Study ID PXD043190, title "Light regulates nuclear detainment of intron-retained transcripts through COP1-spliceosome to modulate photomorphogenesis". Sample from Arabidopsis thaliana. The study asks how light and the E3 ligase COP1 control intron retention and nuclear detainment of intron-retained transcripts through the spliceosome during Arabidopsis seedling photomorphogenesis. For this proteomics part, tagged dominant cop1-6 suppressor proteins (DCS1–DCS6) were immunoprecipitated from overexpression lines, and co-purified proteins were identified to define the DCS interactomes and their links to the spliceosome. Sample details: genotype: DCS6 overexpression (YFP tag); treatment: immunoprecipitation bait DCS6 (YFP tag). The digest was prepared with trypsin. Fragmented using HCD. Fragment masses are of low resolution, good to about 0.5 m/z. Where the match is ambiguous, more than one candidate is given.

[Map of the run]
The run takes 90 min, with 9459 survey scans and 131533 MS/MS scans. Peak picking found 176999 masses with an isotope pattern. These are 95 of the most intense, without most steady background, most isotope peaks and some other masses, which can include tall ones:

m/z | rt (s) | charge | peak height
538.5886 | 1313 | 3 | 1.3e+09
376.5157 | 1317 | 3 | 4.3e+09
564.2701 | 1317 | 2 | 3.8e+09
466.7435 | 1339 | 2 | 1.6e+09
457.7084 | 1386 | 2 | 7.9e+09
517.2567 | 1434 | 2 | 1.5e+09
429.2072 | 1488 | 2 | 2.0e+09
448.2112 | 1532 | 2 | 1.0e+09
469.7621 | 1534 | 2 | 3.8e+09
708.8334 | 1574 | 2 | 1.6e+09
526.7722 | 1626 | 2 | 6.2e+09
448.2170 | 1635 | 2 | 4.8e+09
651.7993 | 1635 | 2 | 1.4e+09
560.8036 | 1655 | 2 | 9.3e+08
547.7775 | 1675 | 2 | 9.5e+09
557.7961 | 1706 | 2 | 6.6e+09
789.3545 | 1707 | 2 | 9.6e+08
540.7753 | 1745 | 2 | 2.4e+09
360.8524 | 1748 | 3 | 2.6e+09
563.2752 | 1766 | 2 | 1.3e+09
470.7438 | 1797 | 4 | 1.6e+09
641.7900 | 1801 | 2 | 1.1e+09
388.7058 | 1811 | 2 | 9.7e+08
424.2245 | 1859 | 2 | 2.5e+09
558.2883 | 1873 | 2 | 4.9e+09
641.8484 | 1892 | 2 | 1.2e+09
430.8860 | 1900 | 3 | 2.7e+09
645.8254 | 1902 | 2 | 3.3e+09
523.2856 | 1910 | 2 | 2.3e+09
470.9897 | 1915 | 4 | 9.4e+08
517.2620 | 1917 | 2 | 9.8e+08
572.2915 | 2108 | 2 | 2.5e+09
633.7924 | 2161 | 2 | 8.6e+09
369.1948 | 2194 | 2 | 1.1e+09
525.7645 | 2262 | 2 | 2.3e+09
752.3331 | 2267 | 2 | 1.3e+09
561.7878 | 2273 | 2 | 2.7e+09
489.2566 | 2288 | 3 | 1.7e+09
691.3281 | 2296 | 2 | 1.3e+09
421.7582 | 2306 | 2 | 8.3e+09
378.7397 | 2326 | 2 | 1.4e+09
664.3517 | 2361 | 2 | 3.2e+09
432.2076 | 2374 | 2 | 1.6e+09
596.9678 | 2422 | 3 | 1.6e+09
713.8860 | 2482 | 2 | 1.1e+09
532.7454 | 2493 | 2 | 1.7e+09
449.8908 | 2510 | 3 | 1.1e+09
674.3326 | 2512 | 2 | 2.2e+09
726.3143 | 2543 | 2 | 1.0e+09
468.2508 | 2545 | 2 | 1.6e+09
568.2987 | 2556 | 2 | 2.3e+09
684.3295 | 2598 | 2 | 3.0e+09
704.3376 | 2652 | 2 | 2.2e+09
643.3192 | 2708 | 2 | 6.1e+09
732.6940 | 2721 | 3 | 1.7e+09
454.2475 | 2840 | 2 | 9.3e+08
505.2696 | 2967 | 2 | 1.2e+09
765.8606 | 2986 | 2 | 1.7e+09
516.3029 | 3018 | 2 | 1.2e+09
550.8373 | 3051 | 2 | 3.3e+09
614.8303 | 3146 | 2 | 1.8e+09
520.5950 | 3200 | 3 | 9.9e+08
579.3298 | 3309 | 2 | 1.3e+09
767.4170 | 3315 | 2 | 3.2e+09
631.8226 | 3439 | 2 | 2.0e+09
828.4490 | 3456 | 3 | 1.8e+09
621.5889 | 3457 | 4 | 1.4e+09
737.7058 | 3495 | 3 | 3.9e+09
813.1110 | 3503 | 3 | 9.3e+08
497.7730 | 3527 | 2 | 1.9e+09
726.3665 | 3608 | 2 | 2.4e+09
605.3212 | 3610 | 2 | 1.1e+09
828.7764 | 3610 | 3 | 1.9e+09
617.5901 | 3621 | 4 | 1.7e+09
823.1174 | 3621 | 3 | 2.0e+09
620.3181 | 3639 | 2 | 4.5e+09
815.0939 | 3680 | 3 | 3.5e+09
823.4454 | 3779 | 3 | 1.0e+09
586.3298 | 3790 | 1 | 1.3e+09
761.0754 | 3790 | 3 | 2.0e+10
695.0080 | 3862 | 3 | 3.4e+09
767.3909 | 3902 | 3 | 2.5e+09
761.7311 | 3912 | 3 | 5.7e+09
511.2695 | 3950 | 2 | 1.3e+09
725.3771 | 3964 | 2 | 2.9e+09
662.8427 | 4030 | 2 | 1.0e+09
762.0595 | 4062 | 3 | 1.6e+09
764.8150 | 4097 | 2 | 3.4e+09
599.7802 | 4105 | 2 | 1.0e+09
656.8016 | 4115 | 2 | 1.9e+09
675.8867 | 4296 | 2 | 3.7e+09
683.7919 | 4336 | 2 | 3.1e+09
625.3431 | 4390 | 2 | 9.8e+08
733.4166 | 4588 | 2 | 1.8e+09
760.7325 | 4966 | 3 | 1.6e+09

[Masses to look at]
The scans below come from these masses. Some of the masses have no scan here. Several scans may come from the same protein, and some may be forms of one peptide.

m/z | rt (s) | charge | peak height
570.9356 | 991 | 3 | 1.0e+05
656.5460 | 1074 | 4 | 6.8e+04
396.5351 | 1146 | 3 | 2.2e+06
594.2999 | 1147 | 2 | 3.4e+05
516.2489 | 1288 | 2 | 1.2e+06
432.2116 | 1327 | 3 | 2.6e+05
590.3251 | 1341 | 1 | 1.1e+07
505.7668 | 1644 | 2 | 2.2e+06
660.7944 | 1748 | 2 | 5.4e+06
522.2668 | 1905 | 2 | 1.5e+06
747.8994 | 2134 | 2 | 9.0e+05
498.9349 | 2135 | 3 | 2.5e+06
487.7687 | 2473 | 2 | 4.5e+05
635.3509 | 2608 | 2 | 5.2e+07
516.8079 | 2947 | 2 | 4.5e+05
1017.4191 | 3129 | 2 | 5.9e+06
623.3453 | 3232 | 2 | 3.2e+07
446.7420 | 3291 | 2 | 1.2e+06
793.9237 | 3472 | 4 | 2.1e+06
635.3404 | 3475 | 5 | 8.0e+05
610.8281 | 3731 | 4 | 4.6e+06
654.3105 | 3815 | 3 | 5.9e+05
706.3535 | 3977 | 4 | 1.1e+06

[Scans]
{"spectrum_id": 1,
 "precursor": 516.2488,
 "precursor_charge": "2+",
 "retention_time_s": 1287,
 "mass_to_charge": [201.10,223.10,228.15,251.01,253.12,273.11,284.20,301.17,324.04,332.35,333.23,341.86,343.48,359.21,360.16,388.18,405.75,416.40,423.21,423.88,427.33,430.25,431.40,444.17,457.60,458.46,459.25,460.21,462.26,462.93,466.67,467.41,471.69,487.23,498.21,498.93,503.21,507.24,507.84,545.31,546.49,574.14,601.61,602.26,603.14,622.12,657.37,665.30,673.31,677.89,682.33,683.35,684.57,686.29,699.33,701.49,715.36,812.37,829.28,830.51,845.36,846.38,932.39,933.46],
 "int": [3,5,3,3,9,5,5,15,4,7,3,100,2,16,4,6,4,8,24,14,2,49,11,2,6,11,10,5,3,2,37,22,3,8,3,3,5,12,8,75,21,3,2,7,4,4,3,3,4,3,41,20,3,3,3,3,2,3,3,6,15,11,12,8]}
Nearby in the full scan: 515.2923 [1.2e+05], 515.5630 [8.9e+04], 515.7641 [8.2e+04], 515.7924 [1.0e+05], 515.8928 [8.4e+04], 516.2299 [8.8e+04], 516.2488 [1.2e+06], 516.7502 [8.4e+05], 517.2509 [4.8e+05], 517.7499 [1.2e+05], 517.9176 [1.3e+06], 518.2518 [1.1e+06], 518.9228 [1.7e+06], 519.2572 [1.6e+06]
Match: VSYHDAPSR, probability 99%
Source protein: F10A5.22 (Q9LQZ9)
Labelled peaks:
273.11: y5^2+
341.86: y6^2+
359.21: y3
360.16: y3 M+1
423.21: y7^2+
430.25: y4
431.40: y4 M+1
466.67: y8^2+
487.23: b4
507.24: prec-H2O^2+
545.31: y5
546.49: y5 M+1
602.26: b5
665.30: y6-NH3
673.31: b6
682.33: y6
683.35: y6 M+1
845.36: y7
932.39: y8
933.46: y8 M+1

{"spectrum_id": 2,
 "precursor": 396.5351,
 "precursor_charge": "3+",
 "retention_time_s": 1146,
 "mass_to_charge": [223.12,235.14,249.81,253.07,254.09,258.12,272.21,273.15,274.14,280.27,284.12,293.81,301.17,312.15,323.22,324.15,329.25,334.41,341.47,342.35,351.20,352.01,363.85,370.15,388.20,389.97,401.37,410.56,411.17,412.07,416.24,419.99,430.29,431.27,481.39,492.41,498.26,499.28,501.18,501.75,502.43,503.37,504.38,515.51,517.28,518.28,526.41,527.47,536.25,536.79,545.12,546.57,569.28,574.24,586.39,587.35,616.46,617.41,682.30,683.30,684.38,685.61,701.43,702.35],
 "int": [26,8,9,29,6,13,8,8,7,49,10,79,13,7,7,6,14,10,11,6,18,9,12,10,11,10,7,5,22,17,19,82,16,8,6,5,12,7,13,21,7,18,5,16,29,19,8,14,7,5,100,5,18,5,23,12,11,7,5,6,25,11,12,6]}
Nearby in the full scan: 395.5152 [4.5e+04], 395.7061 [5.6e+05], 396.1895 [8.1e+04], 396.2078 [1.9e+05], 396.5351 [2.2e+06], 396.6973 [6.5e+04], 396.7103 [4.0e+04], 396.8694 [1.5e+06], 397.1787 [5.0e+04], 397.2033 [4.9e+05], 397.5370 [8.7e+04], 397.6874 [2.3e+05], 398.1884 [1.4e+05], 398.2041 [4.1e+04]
Against scan 1, this peptide measures about 156.10 Da heavier. Moved by the same mass, divided by the ion's charge: that scan's y4 to 586.39 (y5 here), y5 to 701.43 (y6 here), y5^2+ to 351.20 (y6^2+ here), y6^2+ to 419.99 (y7^2+ here), y7^2+ to 501.18 (y8^2+ here).
Match: VSYHDAPSRR, probability 99%
Source protein: F10A5.22 (Q9LQZ9)
Labelled peaks:
280.27: y7^3+
293.81: y5^2+
351.20: y6^2+
419.99: y7^2+
498.26: y4-NH3 or b9-H2O^2+
501.18: y8^2+
545.12: y9^2+
586.39: y5
701.43: y6
702.35: y6 M+1

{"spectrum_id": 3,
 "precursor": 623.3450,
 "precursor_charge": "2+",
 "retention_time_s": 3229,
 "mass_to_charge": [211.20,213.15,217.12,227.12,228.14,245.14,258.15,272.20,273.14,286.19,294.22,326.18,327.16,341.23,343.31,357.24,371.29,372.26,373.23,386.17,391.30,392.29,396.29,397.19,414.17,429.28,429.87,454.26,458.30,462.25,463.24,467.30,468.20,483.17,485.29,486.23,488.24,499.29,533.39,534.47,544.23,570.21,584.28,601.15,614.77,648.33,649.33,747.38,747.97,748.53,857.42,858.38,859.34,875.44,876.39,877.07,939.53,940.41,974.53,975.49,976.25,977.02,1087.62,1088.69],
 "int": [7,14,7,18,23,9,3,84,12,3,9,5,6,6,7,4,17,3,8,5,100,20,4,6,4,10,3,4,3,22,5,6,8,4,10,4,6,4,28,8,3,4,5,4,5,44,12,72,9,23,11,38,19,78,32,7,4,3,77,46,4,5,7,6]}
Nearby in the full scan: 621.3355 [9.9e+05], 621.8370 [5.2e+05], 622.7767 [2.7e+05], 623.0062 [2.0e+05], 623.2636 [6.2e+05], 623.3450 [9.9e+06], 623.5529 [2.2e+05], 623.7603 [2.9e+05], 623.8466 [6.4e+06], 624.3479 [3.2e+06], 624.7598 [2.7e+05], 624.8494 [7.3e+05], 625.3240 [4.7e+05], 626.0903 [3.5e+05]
Match: SAIVQVDAAPFK, probability 99%
Source protein: Small ribosomal subunit protein eS8z (RPS8A, Q93VG5) (or a close relative)
Labelled peaks:
272.20: b3
294.22: y2
343.31: a4
371.29: b4
372.26: b4 M+1
373.23: y3-H2O
391.30: y3
392.29: y3 M+1
429.28: y8-H2O^2+
462.25: y4
463.24: y4 M+1
499.29: b5
533.39: y5
534.47: y5 M+1
648.33: y6
649.33: y6 M+1
747.38: y7
857.42: y8-H2O
875.44: y8
876.39: y8 M+1
974.53: y9
975.49: y9 M+1
1087.62: y10
1088.69: y10 M+1

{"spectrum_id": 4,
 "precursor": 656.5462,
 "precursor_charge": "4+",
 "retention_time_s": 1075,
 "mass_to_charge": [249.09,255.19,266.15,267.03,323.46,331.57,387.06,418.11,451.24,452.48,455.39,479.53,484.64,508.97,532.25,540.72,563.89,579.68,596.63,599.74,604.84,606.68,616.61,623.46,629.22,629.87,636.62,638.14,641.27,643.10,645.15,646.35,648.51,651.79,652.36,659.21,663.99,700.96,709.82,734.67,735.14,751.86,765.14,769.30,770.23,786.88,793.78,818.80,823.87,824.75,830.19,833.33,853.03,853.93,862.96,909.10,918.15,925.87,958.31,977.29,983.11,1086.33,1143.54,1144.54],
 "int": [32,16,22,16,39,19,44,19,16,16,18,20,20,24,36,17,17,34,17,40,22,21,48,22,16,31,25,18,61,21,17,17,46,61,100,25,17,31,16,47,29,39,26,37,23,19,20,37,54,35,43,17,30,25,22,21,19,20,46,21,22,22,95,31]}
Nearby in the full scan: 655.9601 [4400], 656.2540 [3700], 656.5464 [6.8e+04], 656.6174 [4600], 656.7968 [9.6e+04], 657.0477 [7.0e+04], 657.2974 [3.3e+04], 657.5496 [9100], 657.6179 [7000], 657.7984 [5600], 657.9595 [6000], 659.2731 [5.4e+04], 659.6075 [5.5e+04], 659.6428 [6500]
Match: HQNQHQQQQWHGQGGSEQNNPR, probability 90%
Source protein: 5'-3' exoribonuclease 3 (XRN3, Q9FQ03)
Labelled peaks:
266.15: b2
323.46: b5^2+
451.24: b7^2+ or y8^2+
532.25: y14^3+
641.27: y12^2+
645.15: b5
652.36: prec-H2O^4+
769.30: b12^2+
786.88: y20^3+
833.33: b13^2+
853.03: b14-H2O^2+ or y15-H2O^2+
925.87: y16^2+
958.31: y9
1086.33: y10
1143.54: y11
1144.54: y11 M+1

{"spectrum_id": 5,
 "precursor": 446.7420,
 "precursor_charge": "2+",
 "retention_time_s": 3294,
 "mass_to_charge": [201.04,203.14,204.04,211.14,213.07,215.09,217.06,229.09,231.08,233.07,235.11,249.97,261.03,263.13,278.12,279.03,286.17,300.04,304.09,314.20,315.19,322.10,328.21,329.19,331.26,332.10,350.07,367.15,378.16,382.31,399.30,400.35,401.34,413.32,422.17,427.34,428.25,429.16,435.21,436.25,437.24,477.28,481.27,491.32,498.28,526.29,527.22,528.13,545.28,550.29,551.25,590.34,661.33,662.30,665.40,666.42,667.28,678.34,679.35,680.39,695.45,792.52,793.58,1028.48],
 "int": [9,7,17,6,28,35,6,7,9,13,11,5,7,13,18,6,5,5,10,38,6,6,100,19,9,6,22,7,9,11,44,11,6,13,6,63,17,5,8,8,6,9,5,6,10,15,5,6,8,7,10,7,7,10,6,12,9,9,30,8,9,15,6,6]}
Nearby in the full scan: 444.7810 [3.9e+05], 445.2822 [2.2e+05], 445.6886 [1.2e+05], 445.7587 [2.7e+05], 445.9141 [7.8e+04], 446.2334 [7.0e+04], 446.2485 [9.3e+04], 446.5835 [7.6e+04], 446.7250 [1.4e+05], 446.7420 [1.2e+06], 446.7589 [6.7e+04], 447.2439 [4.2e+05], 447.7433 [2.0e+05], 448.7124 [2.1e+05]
Match: VLDVVYNA, probability 98%
Source protein: Small ribosomal subunit protein eS8z (RPS8A, Q93VG5)
Labelled peaks:
204.04: y2
213.07: b2
328.21: b3
350.07: y3-NH3
367.15: y3
427.34: b4
428.25: b4 M+1
498.28: a5
526.29: b5
527.22: b5 M+1
661.33: a6
662.30: y6-H2O

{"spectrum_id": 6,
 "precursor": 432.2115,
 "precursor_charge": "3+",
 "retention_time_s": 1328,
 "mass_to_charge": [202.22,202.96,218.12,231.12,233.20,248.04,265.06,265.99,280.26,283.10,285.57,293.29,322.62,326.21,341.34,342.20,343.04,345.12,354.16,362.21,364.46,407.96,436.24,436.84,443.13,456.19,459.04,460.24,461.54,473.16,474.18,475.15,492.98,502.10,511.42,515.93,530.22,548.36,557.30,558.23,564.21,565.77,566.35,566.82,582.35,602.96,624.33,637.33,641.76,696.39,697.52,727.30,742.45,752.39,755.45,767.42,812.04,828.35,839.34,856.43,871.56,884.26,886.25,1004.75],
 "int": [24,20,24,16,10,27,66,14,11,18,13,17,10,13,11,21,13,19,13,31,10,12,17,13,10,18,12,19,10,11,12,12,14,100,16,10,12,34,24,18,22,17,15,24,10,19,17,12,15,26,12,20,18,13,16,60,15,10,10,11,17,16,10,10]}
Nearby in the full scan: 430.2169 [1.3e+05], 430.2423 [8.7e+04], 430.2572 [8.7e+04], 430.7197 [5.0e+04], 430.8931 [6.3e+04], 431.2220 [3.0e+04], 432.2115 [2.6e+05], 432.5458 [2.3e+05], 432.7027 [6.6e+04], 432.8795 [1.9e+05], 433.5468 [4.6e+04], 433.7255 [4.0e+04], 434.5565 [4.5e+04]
Match: YEMGRQPANTK, probability 95%
Source protein: Small ribosomal subunit protein eS8z (RPS8A, Q93VG5)
Labelled peaks:
231.12: y2-NH3
248.04: y2
265.06: a2
293.29: b2
362.21: y3
407.96: y7^2+
436.24: y8^2+
502.10: y9^2+
530.22: y5
637.33: b5
871.56: y8

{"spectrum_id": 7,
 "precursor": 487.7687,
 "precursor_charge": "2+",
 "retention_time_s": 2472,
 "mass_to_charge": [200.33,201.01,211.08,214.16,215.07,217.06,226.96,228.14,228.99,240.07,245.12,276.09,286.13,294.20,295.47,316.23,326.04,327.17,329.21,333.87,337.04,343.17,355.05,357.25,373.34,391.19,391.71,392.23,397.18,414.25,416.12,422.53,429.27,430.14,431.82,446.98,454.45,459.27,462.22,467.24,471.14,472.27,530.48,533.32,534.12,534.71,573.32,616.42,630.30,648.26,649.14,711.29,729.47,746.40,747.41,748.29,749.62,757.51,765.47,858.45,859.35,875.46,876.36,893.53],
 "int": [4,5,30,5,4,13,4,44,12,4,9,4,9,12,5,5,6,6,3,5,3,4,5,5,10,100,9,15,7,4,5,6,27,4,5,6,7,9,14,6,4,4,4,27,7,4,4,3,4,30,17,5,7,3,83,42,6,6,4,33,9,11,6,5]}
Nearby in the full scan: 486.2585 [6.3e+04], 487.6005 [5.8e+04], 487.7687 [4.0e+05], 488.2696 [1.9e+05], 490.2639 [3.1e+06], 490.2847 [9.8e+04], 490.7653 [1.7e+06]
Compared with scan 3, this peptide measures about 271.15 Da lighter. Shared peaks include scan 3's y2, y3, y4, y5, y6, y7 and y8. Moved by the same mass: that scan's b5 to 228.14 (b2 here).
Match: VQVDAAPFK, probability 99%
Source protein: Small ribosomal subunit protein eS8z (RPS8A, Q93VG5) (or a close relative)
Labelled peaks:
211.08: b2-NH3
228.14: b2
294.20: y2
327.17: b3
391.19: y3
414.25: a4
429.27: y8-H2O^2+
462.22: y4
533.32: y5
630.30: y6-H2O
648.26: y6
729.47: y7-H2O
747.41: y7
748.29: y7 M+1
858.45: y8-NH3
859.35: y8-NH3 M+1
875.46: y8
876.36: y8 M+1

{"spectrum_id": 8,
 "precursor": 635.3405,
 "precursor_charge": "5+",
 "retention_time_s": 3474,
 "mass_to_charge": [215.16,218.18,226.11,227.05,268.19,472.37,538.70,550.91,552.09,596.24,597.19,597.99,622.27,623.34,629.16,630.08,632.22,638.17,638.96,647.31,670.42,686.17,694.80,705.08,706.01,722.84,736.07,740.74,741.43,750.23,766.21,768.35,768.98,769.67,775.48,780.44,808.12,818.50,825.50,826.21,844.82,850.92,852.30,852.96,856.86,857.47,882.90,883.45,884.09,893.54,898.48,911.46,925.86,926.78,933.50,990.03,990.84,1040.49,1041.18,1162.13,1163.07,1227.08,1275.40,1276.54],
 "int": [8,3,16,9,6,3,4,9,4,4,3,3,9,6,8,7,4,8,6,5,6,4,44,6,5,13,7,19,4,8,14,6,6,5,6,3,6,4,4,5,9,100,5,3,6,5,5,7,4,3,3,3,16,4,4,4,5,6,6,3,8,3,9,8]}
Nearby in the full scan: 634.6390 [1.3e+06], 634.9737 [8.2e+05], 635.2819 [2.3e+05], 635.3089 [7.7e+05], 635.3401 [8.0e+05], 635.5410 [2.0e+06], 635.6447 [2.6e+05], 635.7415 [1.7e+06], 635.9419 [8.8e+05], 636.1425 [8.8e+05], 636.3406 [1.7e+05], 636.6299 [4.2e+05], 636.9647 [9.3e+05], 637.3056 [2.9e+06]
Match: LTAIPKPEGSVTDVDLKDVNRDSVEYLAK, probability 99%
Source protein: Probable desiccation-related protein LEA14 (LEA14, O03983)
Labelled peaks:
215.16: b2
550.91: y14^3+
722.84: y6
850.92: b8 or y23^3+
925.86: y25^3+
1275.40: y23^2+

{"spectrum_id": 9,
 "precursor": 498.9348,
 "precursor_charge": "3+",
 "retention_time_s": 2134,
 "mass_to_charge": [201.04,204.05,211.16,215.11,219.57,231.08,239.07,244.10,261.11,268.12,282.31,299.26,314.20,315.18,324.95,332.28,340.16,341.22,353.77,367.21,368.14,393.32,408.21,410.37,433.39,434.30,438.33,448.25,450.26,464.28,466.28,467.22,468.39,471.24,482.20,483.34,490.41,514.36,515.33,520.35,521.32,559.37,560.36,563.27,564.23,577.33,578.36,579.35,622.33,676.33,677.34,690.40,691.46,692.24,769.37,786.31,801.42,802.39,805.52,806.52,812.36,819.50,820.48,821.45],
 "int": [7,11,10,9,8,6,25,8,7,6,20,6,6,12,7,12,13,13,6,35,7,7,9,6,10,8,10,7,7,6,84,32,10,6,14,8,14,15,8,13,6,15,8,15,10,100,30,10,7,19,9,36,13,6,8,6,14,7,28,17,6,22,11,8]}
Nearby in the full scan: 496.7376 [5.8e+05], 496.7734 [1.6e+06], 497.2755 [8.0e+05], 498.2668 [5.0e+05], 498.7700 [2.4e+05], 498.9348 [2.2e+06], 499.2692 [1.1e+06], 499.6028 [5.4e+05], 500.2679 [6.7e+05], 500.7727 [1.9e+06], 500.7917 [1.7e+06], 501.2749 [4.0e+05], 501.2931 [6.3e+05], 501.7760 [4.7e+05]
Match: THQVPIEIGSTQGK, probability 99%
Source protein: Small ribosomal subunit protein uS7cz/uS7cy (rps7-A, P61841)
Labelled peaks:
204.05: y2
211.16: a2
239.07: b2
282.31: b5^2+
314.20: y3-H2O
315.18: y3-NH3
332.28: y3
367.21: b3
368.14: b3 M+1
410.37: y8^2+
433.39: y4
448.25: b4-H2O
466.28: b4
467.22: b4 M+1
520.35: y5
521.32: y5 M+1
559.37: y6-H2O
563.27: b5
577.33: y6
578.36: y6 M+1
676.33: b6
677.34: b6 M+1
690.40: y7
691.46: y7 M+1
805.52: b7
806.52: b7 M+1
819.50: y8
820.48: y8 M+1

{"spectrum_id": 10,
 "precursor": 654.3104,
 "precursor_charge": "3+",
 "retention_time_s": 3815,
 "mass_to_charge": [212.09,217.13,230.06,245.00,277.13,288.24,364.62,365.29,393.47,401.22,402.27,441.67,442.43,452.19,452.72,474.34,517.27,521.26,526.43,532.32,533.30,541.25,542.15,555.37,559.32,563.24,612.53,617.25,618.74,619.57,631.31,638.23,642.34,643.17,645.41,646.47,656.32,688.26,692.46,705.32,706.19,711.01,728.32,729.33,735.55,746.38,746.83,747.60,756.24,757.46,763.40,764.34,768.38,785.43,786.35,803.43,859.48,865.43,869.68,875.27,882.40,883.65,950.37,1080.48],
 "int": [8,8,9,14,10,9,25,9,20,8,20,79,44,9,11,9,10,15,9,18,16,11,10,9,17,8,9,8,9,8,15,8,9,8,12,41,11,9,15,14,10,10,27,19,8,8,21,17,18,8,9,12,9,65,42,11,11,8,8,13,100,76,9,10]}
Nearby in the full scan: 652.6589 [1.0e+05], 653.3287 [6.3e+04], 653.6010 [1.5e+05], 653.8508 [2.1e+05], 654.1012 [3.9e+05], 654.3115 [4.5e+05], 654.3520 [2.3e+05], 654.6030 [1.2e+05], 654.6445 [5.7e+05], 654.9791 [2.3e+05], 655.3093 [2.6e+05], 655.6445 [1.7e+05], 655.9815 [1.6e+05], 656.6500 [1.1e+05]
Match: EDKWPFFEPGPNDLNR, probability 99%
Source protein: Pentatricopeptide repeat-containing protein At5g13770, chloroplastic (At5g13770, Q66GP4)
Labelled peaks:
217.13: a2
245.00: b2
402.27: y3
441.67: y8^2+
517.27: y4
541.25: b4-H2O
559.32: b4
617.25: b10^2+
631.31: y5
656.32: b5
728.32: y6
768.38: y7-NH3
785.43: y7
786.35: y7 M+1
803.43: b6
865.43: y8-NH3
882.40: y8
950.37: b7

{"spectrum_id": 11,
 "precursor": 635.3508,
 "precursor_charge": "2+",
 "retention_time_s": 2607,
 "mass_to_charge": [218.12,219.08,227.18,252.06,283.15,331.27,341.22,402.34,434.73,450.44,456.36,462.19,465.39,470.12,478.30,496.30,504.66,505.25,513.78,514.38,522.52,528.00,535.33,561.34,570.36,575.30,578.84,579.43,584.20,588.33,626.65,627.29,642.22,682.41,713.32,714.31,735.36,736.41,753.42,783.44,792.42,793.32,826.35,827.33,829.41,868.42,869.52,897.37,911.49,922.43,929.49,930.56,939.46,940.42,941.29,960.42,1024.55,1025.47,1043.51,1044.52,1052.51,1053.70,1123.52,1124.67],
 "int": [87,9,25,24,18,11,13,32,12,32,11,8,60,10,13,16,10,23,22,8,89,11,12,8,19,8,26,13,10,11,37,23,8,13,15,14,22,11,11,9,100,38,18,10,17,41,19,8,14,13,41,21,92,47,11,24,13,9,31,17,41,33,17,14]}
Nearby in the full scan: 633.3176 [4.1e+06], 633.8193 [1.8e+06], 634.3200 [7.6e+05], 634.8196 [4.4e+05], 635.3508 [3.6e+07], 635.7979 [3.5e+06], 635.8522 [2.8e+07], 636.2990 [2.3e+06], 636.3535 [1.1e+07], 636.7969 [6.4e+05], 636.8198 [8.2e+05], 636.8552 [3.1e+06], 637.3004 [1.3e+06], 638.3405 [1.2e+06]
Match: LLNHGFADAIAK, probability 99%
Source protein: Triose phosphate/phosphate translocator TPT, chloroplastic (TPT, Q9ZSR7)
Labelled peaks:
218.12: y2
227.18: b2
331.27: y3
341.22: b3
402.34: y4
465.39: y9^2+
478.30: b4
522.52: y10^2+
535.33: b5
570.36: y6-H2O
578.84: y11^2+
588.33: y6
626.65: prec-H2O^2+
682.41: b6
735.36: y7
753.42: b7
792.42: y8
793.32: y8 M+1
868.42: b8
869.52: b8 M+1
911.49: y9-H2O or a9
922.43: b9-NH3
929.49: y9
930.56: y9 M+1
939.46: b9
940.42: b9 M+1
1024.55: a10
1043.51: y10
1044.52: y10 M+1
1052.51: b10
1053.70: b10 M+1
1123.52: b11
1124.67: b11 M+1

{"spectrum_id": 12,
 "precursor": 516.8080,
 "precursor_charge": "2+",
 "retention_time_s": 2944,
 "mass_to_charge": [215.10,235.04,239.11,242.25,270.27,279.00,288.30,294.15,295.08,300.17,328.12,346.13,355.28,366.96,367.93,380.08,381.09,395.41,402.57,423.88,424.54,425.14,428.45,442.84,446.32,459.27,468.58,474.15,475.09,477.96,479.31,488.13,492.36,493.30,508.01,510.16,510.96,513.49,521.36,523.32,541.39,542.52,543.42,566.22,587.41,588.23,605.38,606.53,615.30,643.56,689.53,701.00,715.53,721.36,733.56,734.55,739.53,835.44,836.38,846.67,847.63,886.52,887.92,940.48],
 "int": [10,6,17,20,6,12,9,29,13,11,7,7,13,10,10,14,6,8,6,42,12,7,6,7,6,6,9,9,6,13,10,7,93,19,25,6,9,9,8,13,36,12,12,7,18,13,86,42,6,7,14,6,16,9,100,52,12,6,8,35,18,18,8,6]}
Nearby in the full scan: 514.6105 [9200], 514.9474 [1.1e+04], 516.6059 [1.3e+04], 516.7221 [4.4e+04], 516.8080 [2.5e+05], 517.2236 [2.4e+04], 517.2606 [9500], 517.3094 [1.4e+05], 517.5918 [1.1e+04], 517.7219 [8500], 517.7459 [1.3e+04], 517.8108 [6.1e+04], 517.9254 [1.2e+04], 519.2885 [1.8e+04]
Match: GEIKLPTFK, probability 99%
Source protein: Probable desiccation-related protein LEA14 (LEA14, O03983)
Labelled peaks:
294.15: y2
300.17: b3
395.41: y3
423.88: y7^2+
492.36: y4
493.30: y4 M+1
508.01: prec-H2O^2+
523.32: b5-H2O
541.39: b5
542.52: b5 M+1
587.41: y5-H2O
605.38: y5
606.53: y5 M+1
715.53: y6-H2O
733.56: y6
734.55: y6 M+1
739.53: b7
846.67: y7
847.63: y7 M+1
886.52: b8

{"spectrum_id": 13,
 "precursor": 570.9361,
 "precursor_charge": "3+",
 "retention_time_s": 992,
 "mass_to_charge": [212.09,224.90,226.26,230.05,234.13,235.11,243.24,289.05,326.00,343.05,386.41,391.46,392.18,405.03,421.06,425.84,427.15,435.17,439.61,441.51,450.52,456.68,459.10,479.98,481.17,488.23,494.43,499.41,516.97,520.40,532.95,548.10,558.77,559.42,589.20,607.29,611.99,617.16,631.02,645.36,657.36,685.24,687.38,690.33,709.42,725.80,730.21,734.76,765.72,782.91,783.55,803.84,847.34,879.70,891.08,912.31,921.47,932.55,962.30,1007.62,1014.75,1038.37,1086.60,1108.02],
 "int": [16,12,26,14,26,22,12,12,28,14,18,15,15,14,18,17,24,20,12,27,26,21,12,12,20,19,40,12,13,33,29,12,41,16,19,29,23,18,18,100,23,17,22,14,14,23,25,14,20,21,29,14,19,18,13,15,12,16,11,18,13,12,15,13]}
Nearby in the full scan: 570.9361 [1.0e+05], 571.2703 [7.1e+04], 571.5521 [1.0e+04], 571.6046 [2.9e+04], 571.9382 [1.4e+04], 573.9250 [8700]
Match: NDLHHSPQHPNTADK, probability 95%
Source protein: Cullin-4 (CUL4, Q8LGH4)
Labelled peaks:
212.09: b2-H2O
230.05: b2
343.05: b3
392.18: y7^2+ or b7-H2O^2+
494.43: y13^3+
548.10: y10^2+ or y5
617.16: b5
645.36: y6
782.91: b14^2+
1007.62: y9

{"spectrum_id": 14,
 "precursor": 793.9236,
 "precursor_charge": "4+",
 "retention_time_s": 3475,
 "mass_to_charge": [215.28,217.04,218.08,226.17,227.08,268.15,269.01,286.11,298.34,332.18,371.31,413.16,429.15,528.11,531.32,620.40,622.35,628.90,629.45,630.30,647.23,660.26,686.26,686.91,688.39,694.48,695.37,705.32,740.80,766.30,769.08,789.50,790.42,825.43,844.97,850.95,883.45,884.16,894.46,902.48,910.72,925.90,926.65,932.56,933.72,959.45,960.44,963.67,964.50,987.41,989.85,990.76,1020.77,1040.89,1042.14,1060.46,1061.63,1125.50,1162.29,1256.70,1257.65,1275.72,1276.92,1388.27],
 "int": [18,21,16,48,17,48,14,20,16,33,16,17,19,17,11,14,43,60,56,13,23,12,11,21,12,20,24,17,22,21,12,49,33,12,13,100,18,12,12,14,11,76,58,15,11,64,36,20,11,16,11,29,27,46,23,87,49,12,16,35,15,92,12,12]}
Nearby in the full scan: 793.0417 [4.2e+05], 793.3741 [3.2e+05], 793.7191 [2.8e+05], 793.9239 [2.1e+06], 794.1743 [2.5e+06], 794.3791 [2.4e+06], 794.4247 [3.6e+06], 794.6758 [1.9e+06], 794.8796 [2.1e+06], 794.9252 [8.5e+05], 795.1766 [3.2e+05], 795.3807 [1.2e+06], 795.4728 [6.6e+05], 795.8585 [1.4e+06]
Match: LTAIPKPEGSVTDVDLKDVNRDSVEYLAK, probability 99%
Source protein: Probable desiccation-related protein LEA14 (LEA14, O03983)
Labelled peaks:
215.28: b2
268.15: b3-H2O
286.11: b3
371.31: a4
622.35: y16^3+
789.50: prec-H2O^4+
825.43: y14^2+
883.45: y15^2+ or b17^2+
925.90: y25^3+
932.56: y16^2+
989.85: y17^2+ or b19^2+
1020.77: y28^3+
1040.89: y18^2+
1162.29: y21^2+

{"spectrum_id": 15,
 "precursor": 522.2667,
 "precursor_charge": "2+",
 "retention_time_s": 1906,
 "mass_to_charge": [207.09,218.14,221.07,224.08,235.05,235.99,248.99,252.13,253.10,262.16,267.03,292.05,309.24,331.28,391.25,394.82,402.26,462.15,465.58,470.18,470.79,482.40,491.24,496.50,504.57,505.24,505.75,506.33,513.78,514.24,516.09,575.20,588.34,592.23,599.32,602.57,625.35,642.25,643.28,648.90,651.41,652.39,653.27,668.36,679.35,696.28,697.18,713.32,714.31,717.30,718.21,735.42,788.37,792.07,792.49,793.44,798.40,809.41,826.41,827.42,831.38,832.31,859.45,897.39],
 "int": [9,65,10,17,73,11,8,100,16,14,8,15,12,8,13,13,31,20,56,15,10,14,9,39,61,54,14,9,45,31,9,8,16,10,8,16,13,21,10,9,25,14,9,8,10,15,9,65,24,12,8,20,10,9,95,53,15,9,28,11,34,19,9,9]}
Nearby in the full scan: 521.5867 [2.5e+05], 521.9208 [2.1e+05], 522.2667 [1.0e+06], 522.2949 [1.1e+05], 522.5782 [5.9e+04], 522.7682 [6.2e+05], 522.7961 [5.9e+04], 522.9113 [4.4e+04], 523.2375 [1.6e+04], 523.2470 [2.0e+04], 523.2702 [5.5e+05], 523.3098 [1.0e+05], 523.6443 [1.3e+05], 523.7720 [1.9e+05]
Against scan 11, the neutral mass is about 226.17 Da lighter. Recurring here: scan 11's y2, y3, y4, y6, y7, y8 and y9^2+. Moved by the same mass: scan 11's b4 to 252.13 (b2 here), b5 to 309.24 (b3 here), b8 to 642.25 (b6 here), b9 to 713.32 (b7 here), b10 to 826.41 (b8 here).
Match: NHGFADAIAK, probability 99%
Source protein: Triose phosphate/phosphate translocator TPT, chloroplastic (TPT, Q9ZSR7)
Labelled peaks:
218.14: y2
224.08: a2
235.05: b2-NH3
252.13: b2
292.05: b3-NH3
309.24: b3
331.28: y3
402.26: y4
465.58: y9^2+
514.24: prec-NH3^2+
588.34: y6
642.25: b6
643.28: b6 M+1
696.28: b7-NH3
697.18: b7-NH3 M+1
713.32: b7
714.31: b7 M+1
735.42: y7
792.49: y8
793.44: y8 M+1
809.41: b8-NH3
826.41: b8
827.42: b8 M+1
897.39: b9

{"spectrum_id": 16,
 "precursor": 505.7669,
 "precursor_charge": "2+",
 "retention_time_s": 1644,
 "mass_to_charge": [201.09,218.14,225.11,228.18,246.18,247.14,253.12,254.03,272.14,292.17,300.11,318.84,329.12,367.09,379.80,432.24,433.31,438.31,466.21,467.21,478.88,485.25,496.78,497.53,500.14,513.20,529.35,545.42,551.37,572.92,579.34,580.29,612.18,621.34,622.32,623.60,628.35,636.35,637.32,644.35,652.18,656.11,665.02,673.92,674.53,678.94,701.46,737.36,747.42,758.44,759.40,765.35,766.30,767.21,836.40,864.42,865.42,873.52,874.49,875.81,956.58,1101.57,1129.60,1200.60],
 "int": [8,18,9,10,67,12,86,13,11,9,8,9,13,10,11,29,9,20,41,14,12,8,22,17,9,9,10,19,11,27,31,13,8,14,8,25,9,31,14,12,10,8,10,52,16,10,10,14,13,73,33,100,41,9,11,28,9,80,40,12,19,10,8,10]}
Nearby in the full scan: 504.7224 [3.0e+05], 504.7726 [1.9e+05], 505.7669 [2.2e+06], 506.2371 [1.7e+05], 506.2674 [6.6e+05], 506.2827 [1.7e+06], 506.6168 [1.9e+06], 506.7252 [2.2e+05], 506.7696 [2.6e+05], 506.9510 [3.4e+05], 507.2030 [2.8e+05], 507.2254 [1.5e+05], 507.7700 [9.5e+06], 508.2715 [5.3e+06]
Match: HDGGVIGEVK, probability 99%
Source protein: Type IV inositol polyphosphate 5-phosphatase 3 (IP5P3, Q8H0Z6)
Labelled peaks:
225.11: a2
228.18: y2-H2O
246.18: y2
253.12: b2
292.17: b3-H2O
318.84: b7^2+
367.09: b4
379.80: y8^2+
432.24: y4
433.31: y4 M+1
466.21: b5
467.21: b5 M+1
496.78: prec-H2O^2+
545.42: y5
579.34: b6
580.29: b6 M+1
636.35: b7
637.32: b7 M+1
644.35: y6
701.46: y7
737.36: a8
747.42: b8-H2O
758.44: y8
759.40: y8 M+1
765.35: b8
766.30: b8 M+1
836.40: a9
864.42: b9
865.42: b9 M+1
873.52: y9
874.49: y9 M+1

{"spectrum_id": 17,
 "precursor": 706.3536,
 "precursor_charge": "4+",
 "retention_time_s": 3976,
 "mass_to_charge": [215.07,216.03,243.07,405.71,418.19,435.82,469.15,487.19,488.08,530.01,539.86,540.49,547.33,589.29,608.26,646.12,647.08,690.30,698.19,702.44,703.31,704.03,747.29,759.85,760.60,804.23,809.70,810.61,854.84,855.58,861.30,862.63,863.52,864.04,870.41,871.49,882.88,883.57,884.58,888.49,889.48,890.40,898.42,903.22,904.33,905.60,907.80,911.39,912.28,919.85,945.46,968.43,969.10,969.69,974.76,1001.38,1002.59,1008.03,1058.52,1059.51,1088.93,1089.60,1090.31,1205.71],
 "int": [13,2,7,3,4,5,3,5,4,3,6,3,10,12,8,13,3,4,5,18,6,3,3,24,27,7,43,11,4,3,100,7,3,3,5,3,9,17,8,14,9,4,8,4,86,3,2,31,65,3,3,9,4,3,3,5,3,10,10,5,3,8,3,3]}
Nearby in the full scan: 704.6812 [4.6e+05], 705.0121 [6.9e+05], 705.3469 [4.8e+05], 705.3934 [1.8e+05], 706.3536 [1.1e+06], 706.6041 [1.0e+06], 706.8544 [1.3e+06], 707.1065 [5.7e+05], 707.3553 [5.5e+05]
Match: unassigned

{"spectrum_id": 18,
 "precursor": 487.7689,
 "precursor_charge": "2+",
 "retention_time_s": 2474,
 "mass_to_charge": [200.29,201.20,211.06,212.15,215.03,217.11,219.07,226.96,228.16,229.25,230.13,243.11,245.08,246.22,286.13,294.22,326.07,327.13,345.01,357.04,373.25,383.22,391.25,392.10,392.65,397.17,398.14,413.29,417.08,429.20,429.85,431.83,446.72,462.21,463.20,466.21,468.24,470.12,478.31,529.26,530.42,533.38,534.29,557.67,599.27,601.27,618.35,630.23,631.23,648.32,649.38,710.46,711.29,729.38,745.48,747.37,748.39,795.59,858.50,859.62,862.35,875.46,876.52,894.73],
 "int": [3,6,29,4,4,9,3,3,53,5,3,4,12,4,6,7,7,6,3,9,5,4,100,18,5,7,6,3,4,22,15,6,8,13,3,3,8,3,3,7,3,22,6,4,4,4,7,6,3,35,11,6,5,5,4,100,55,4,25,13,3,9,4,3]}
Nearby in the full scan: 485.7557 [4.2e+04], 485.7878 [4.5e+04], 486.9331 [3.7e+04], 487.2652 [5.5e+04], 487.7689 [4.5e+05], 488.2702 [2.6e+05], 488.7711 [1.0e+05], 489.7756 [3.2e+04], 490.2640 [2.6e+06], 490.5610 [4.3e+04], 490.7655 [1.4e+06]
The same precursor as scan 7 and at about the same time. Shared peaks include that scan's b2, y2, y3, y4, y5, y6, y7 and y8.
Match: VQVDAAPFK, probability 99%
Source protein: Small ribosomal subunit protein eS8z (RPS8A, Q93VG5) (or a close relative)
Labelled peaks:
211.06: b2-NH3
228.16: b2
294.22: y2
373.25: y3-H2O
391.25: y3
392.10: y3 M+1
429.20: y8-H2O^2+
462.21: y4
463.20: y4 M+1
533.38: y5
534.29: y5 M+1
648.32: y6
649.38: y6 M+1
729.38: y7-H2O
747.37: y7
748.39: y7 M+1
858.50: y8-NH3
859.62: y8-NH3 M+1
875.46: y8
876.52: y8 M+1

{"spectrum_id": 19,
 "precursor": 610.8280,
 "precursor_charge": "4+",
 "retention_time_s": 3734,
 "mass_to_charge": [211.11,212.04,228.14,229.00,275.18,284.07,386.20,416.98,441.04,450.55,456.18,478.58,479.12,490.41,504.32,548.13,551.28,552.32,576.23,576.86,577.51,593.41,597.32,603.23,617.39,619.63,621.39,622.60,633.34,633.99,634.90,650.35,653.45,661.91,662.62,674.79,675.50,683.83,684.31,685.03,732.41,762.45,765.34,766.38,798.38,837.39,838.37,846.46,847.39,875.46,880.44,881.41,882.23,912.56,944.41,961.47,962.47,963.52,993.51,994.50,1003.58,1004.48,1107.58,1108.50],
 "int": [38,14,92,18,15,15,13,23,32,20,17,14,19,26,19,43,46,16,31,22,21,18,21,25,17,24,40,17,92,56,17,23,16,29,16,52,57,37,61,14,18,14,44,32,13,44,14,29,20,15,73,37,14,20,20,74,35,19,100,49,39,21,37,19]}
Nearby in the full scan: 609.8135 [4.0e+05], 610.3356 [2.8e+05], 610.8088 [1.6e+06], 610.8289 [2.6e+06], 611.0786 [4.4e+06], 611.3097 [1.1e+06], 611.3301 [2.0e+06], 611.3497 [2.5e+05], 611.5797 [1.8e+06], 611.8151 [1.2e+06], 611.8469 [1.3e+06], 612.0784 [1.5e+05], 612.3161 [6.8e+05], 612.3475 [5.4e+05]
Match: no confident match

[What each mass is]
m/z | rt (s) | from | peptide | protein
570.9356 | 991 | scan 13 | NDLHHSPQHPNTADK | CUL4
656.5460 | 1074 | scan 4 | HQNQHQQQQWHGQGGSEQNNPR | XRN3
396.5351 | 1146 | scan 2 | VSYHDAPSRR | F10A5.22 (Q9LQZ9)
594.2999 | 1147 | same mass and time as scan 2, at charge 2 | VSYHDAPSRR | F10A5.22 (Q9LQZ9)
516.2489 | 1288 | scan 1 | VSYHDAPSR | F10A5.22 (Q9LQZ9)
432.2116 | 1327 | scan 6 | YEMGRQPANTK | RPS8A
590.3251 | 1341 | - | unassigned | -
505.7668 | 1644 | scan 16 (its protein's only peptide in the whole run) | HDGGVIGEVK | IP5P3 (rests on one peptide)
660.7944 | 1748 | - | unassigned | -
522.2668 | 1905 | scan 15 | NHGFADAIAK | TPT
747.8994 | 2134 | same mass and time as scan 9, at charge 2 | THQVPIEIGSTQGK | rps7-A
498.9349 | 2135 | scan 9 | THQVPIEIGSTQGK | rps7-A
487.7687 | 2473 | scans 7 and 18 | VQVDAAPFK | RPS8A (or a close relative)
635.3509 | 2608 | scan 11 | LLNHGFADAIAK | TPT
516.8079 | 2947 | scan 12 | GEIKLPTFK | LEA14
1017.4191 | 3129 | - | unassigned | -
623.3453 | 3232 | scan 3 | SAIVQVDAAPFK | RPS8A (or a close relative)
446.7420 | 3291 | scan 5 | VLDVVYNA | RPS8A
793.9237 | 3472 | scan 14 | LTAIPKPEGSVTDVDLKDVNRDSVEYLAK | LEA14
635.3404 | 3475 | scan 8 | LTAIPKPEGSVTDVDLKDVNRDSVEYLAK | LEA14
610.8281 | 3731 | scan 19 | unassigned | -
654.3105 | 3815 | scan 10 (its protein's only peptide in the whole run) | EDKWPFFEPGPNDLNR | At5g13770 (rests on one peptide)
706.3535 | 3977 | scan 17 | unassigned | -

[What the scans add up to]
- Scans 1 and 2: 2 peptides of F10A5.22 (Q9LQZ9). These scans cover residues 42-51 of its 265 residues.
- Scans 3, 5, 6, 7 and 18: 4 peptides of Small ribosomal subunit protein eS8z (RPS8A, Q93VG5). These scans cover residues 27-37, 79-86 and 100-111 of its 222 residues. 2 of the peptides could also come from a close relative.
- Scans 8, 12 and 14: 2 peptides of Probable desiccation-related protein LEA14 (LEA14, O03983). These scans cover residues 16-44 and 140-148 of its 151 residues.
- Scans 11 and 15: 2 peptides of Triose phosphate/phosphate translocator TPT, chloroplastic (TPT, Q9ZSR7). These scans cover residues 305-316 of its 410 residues.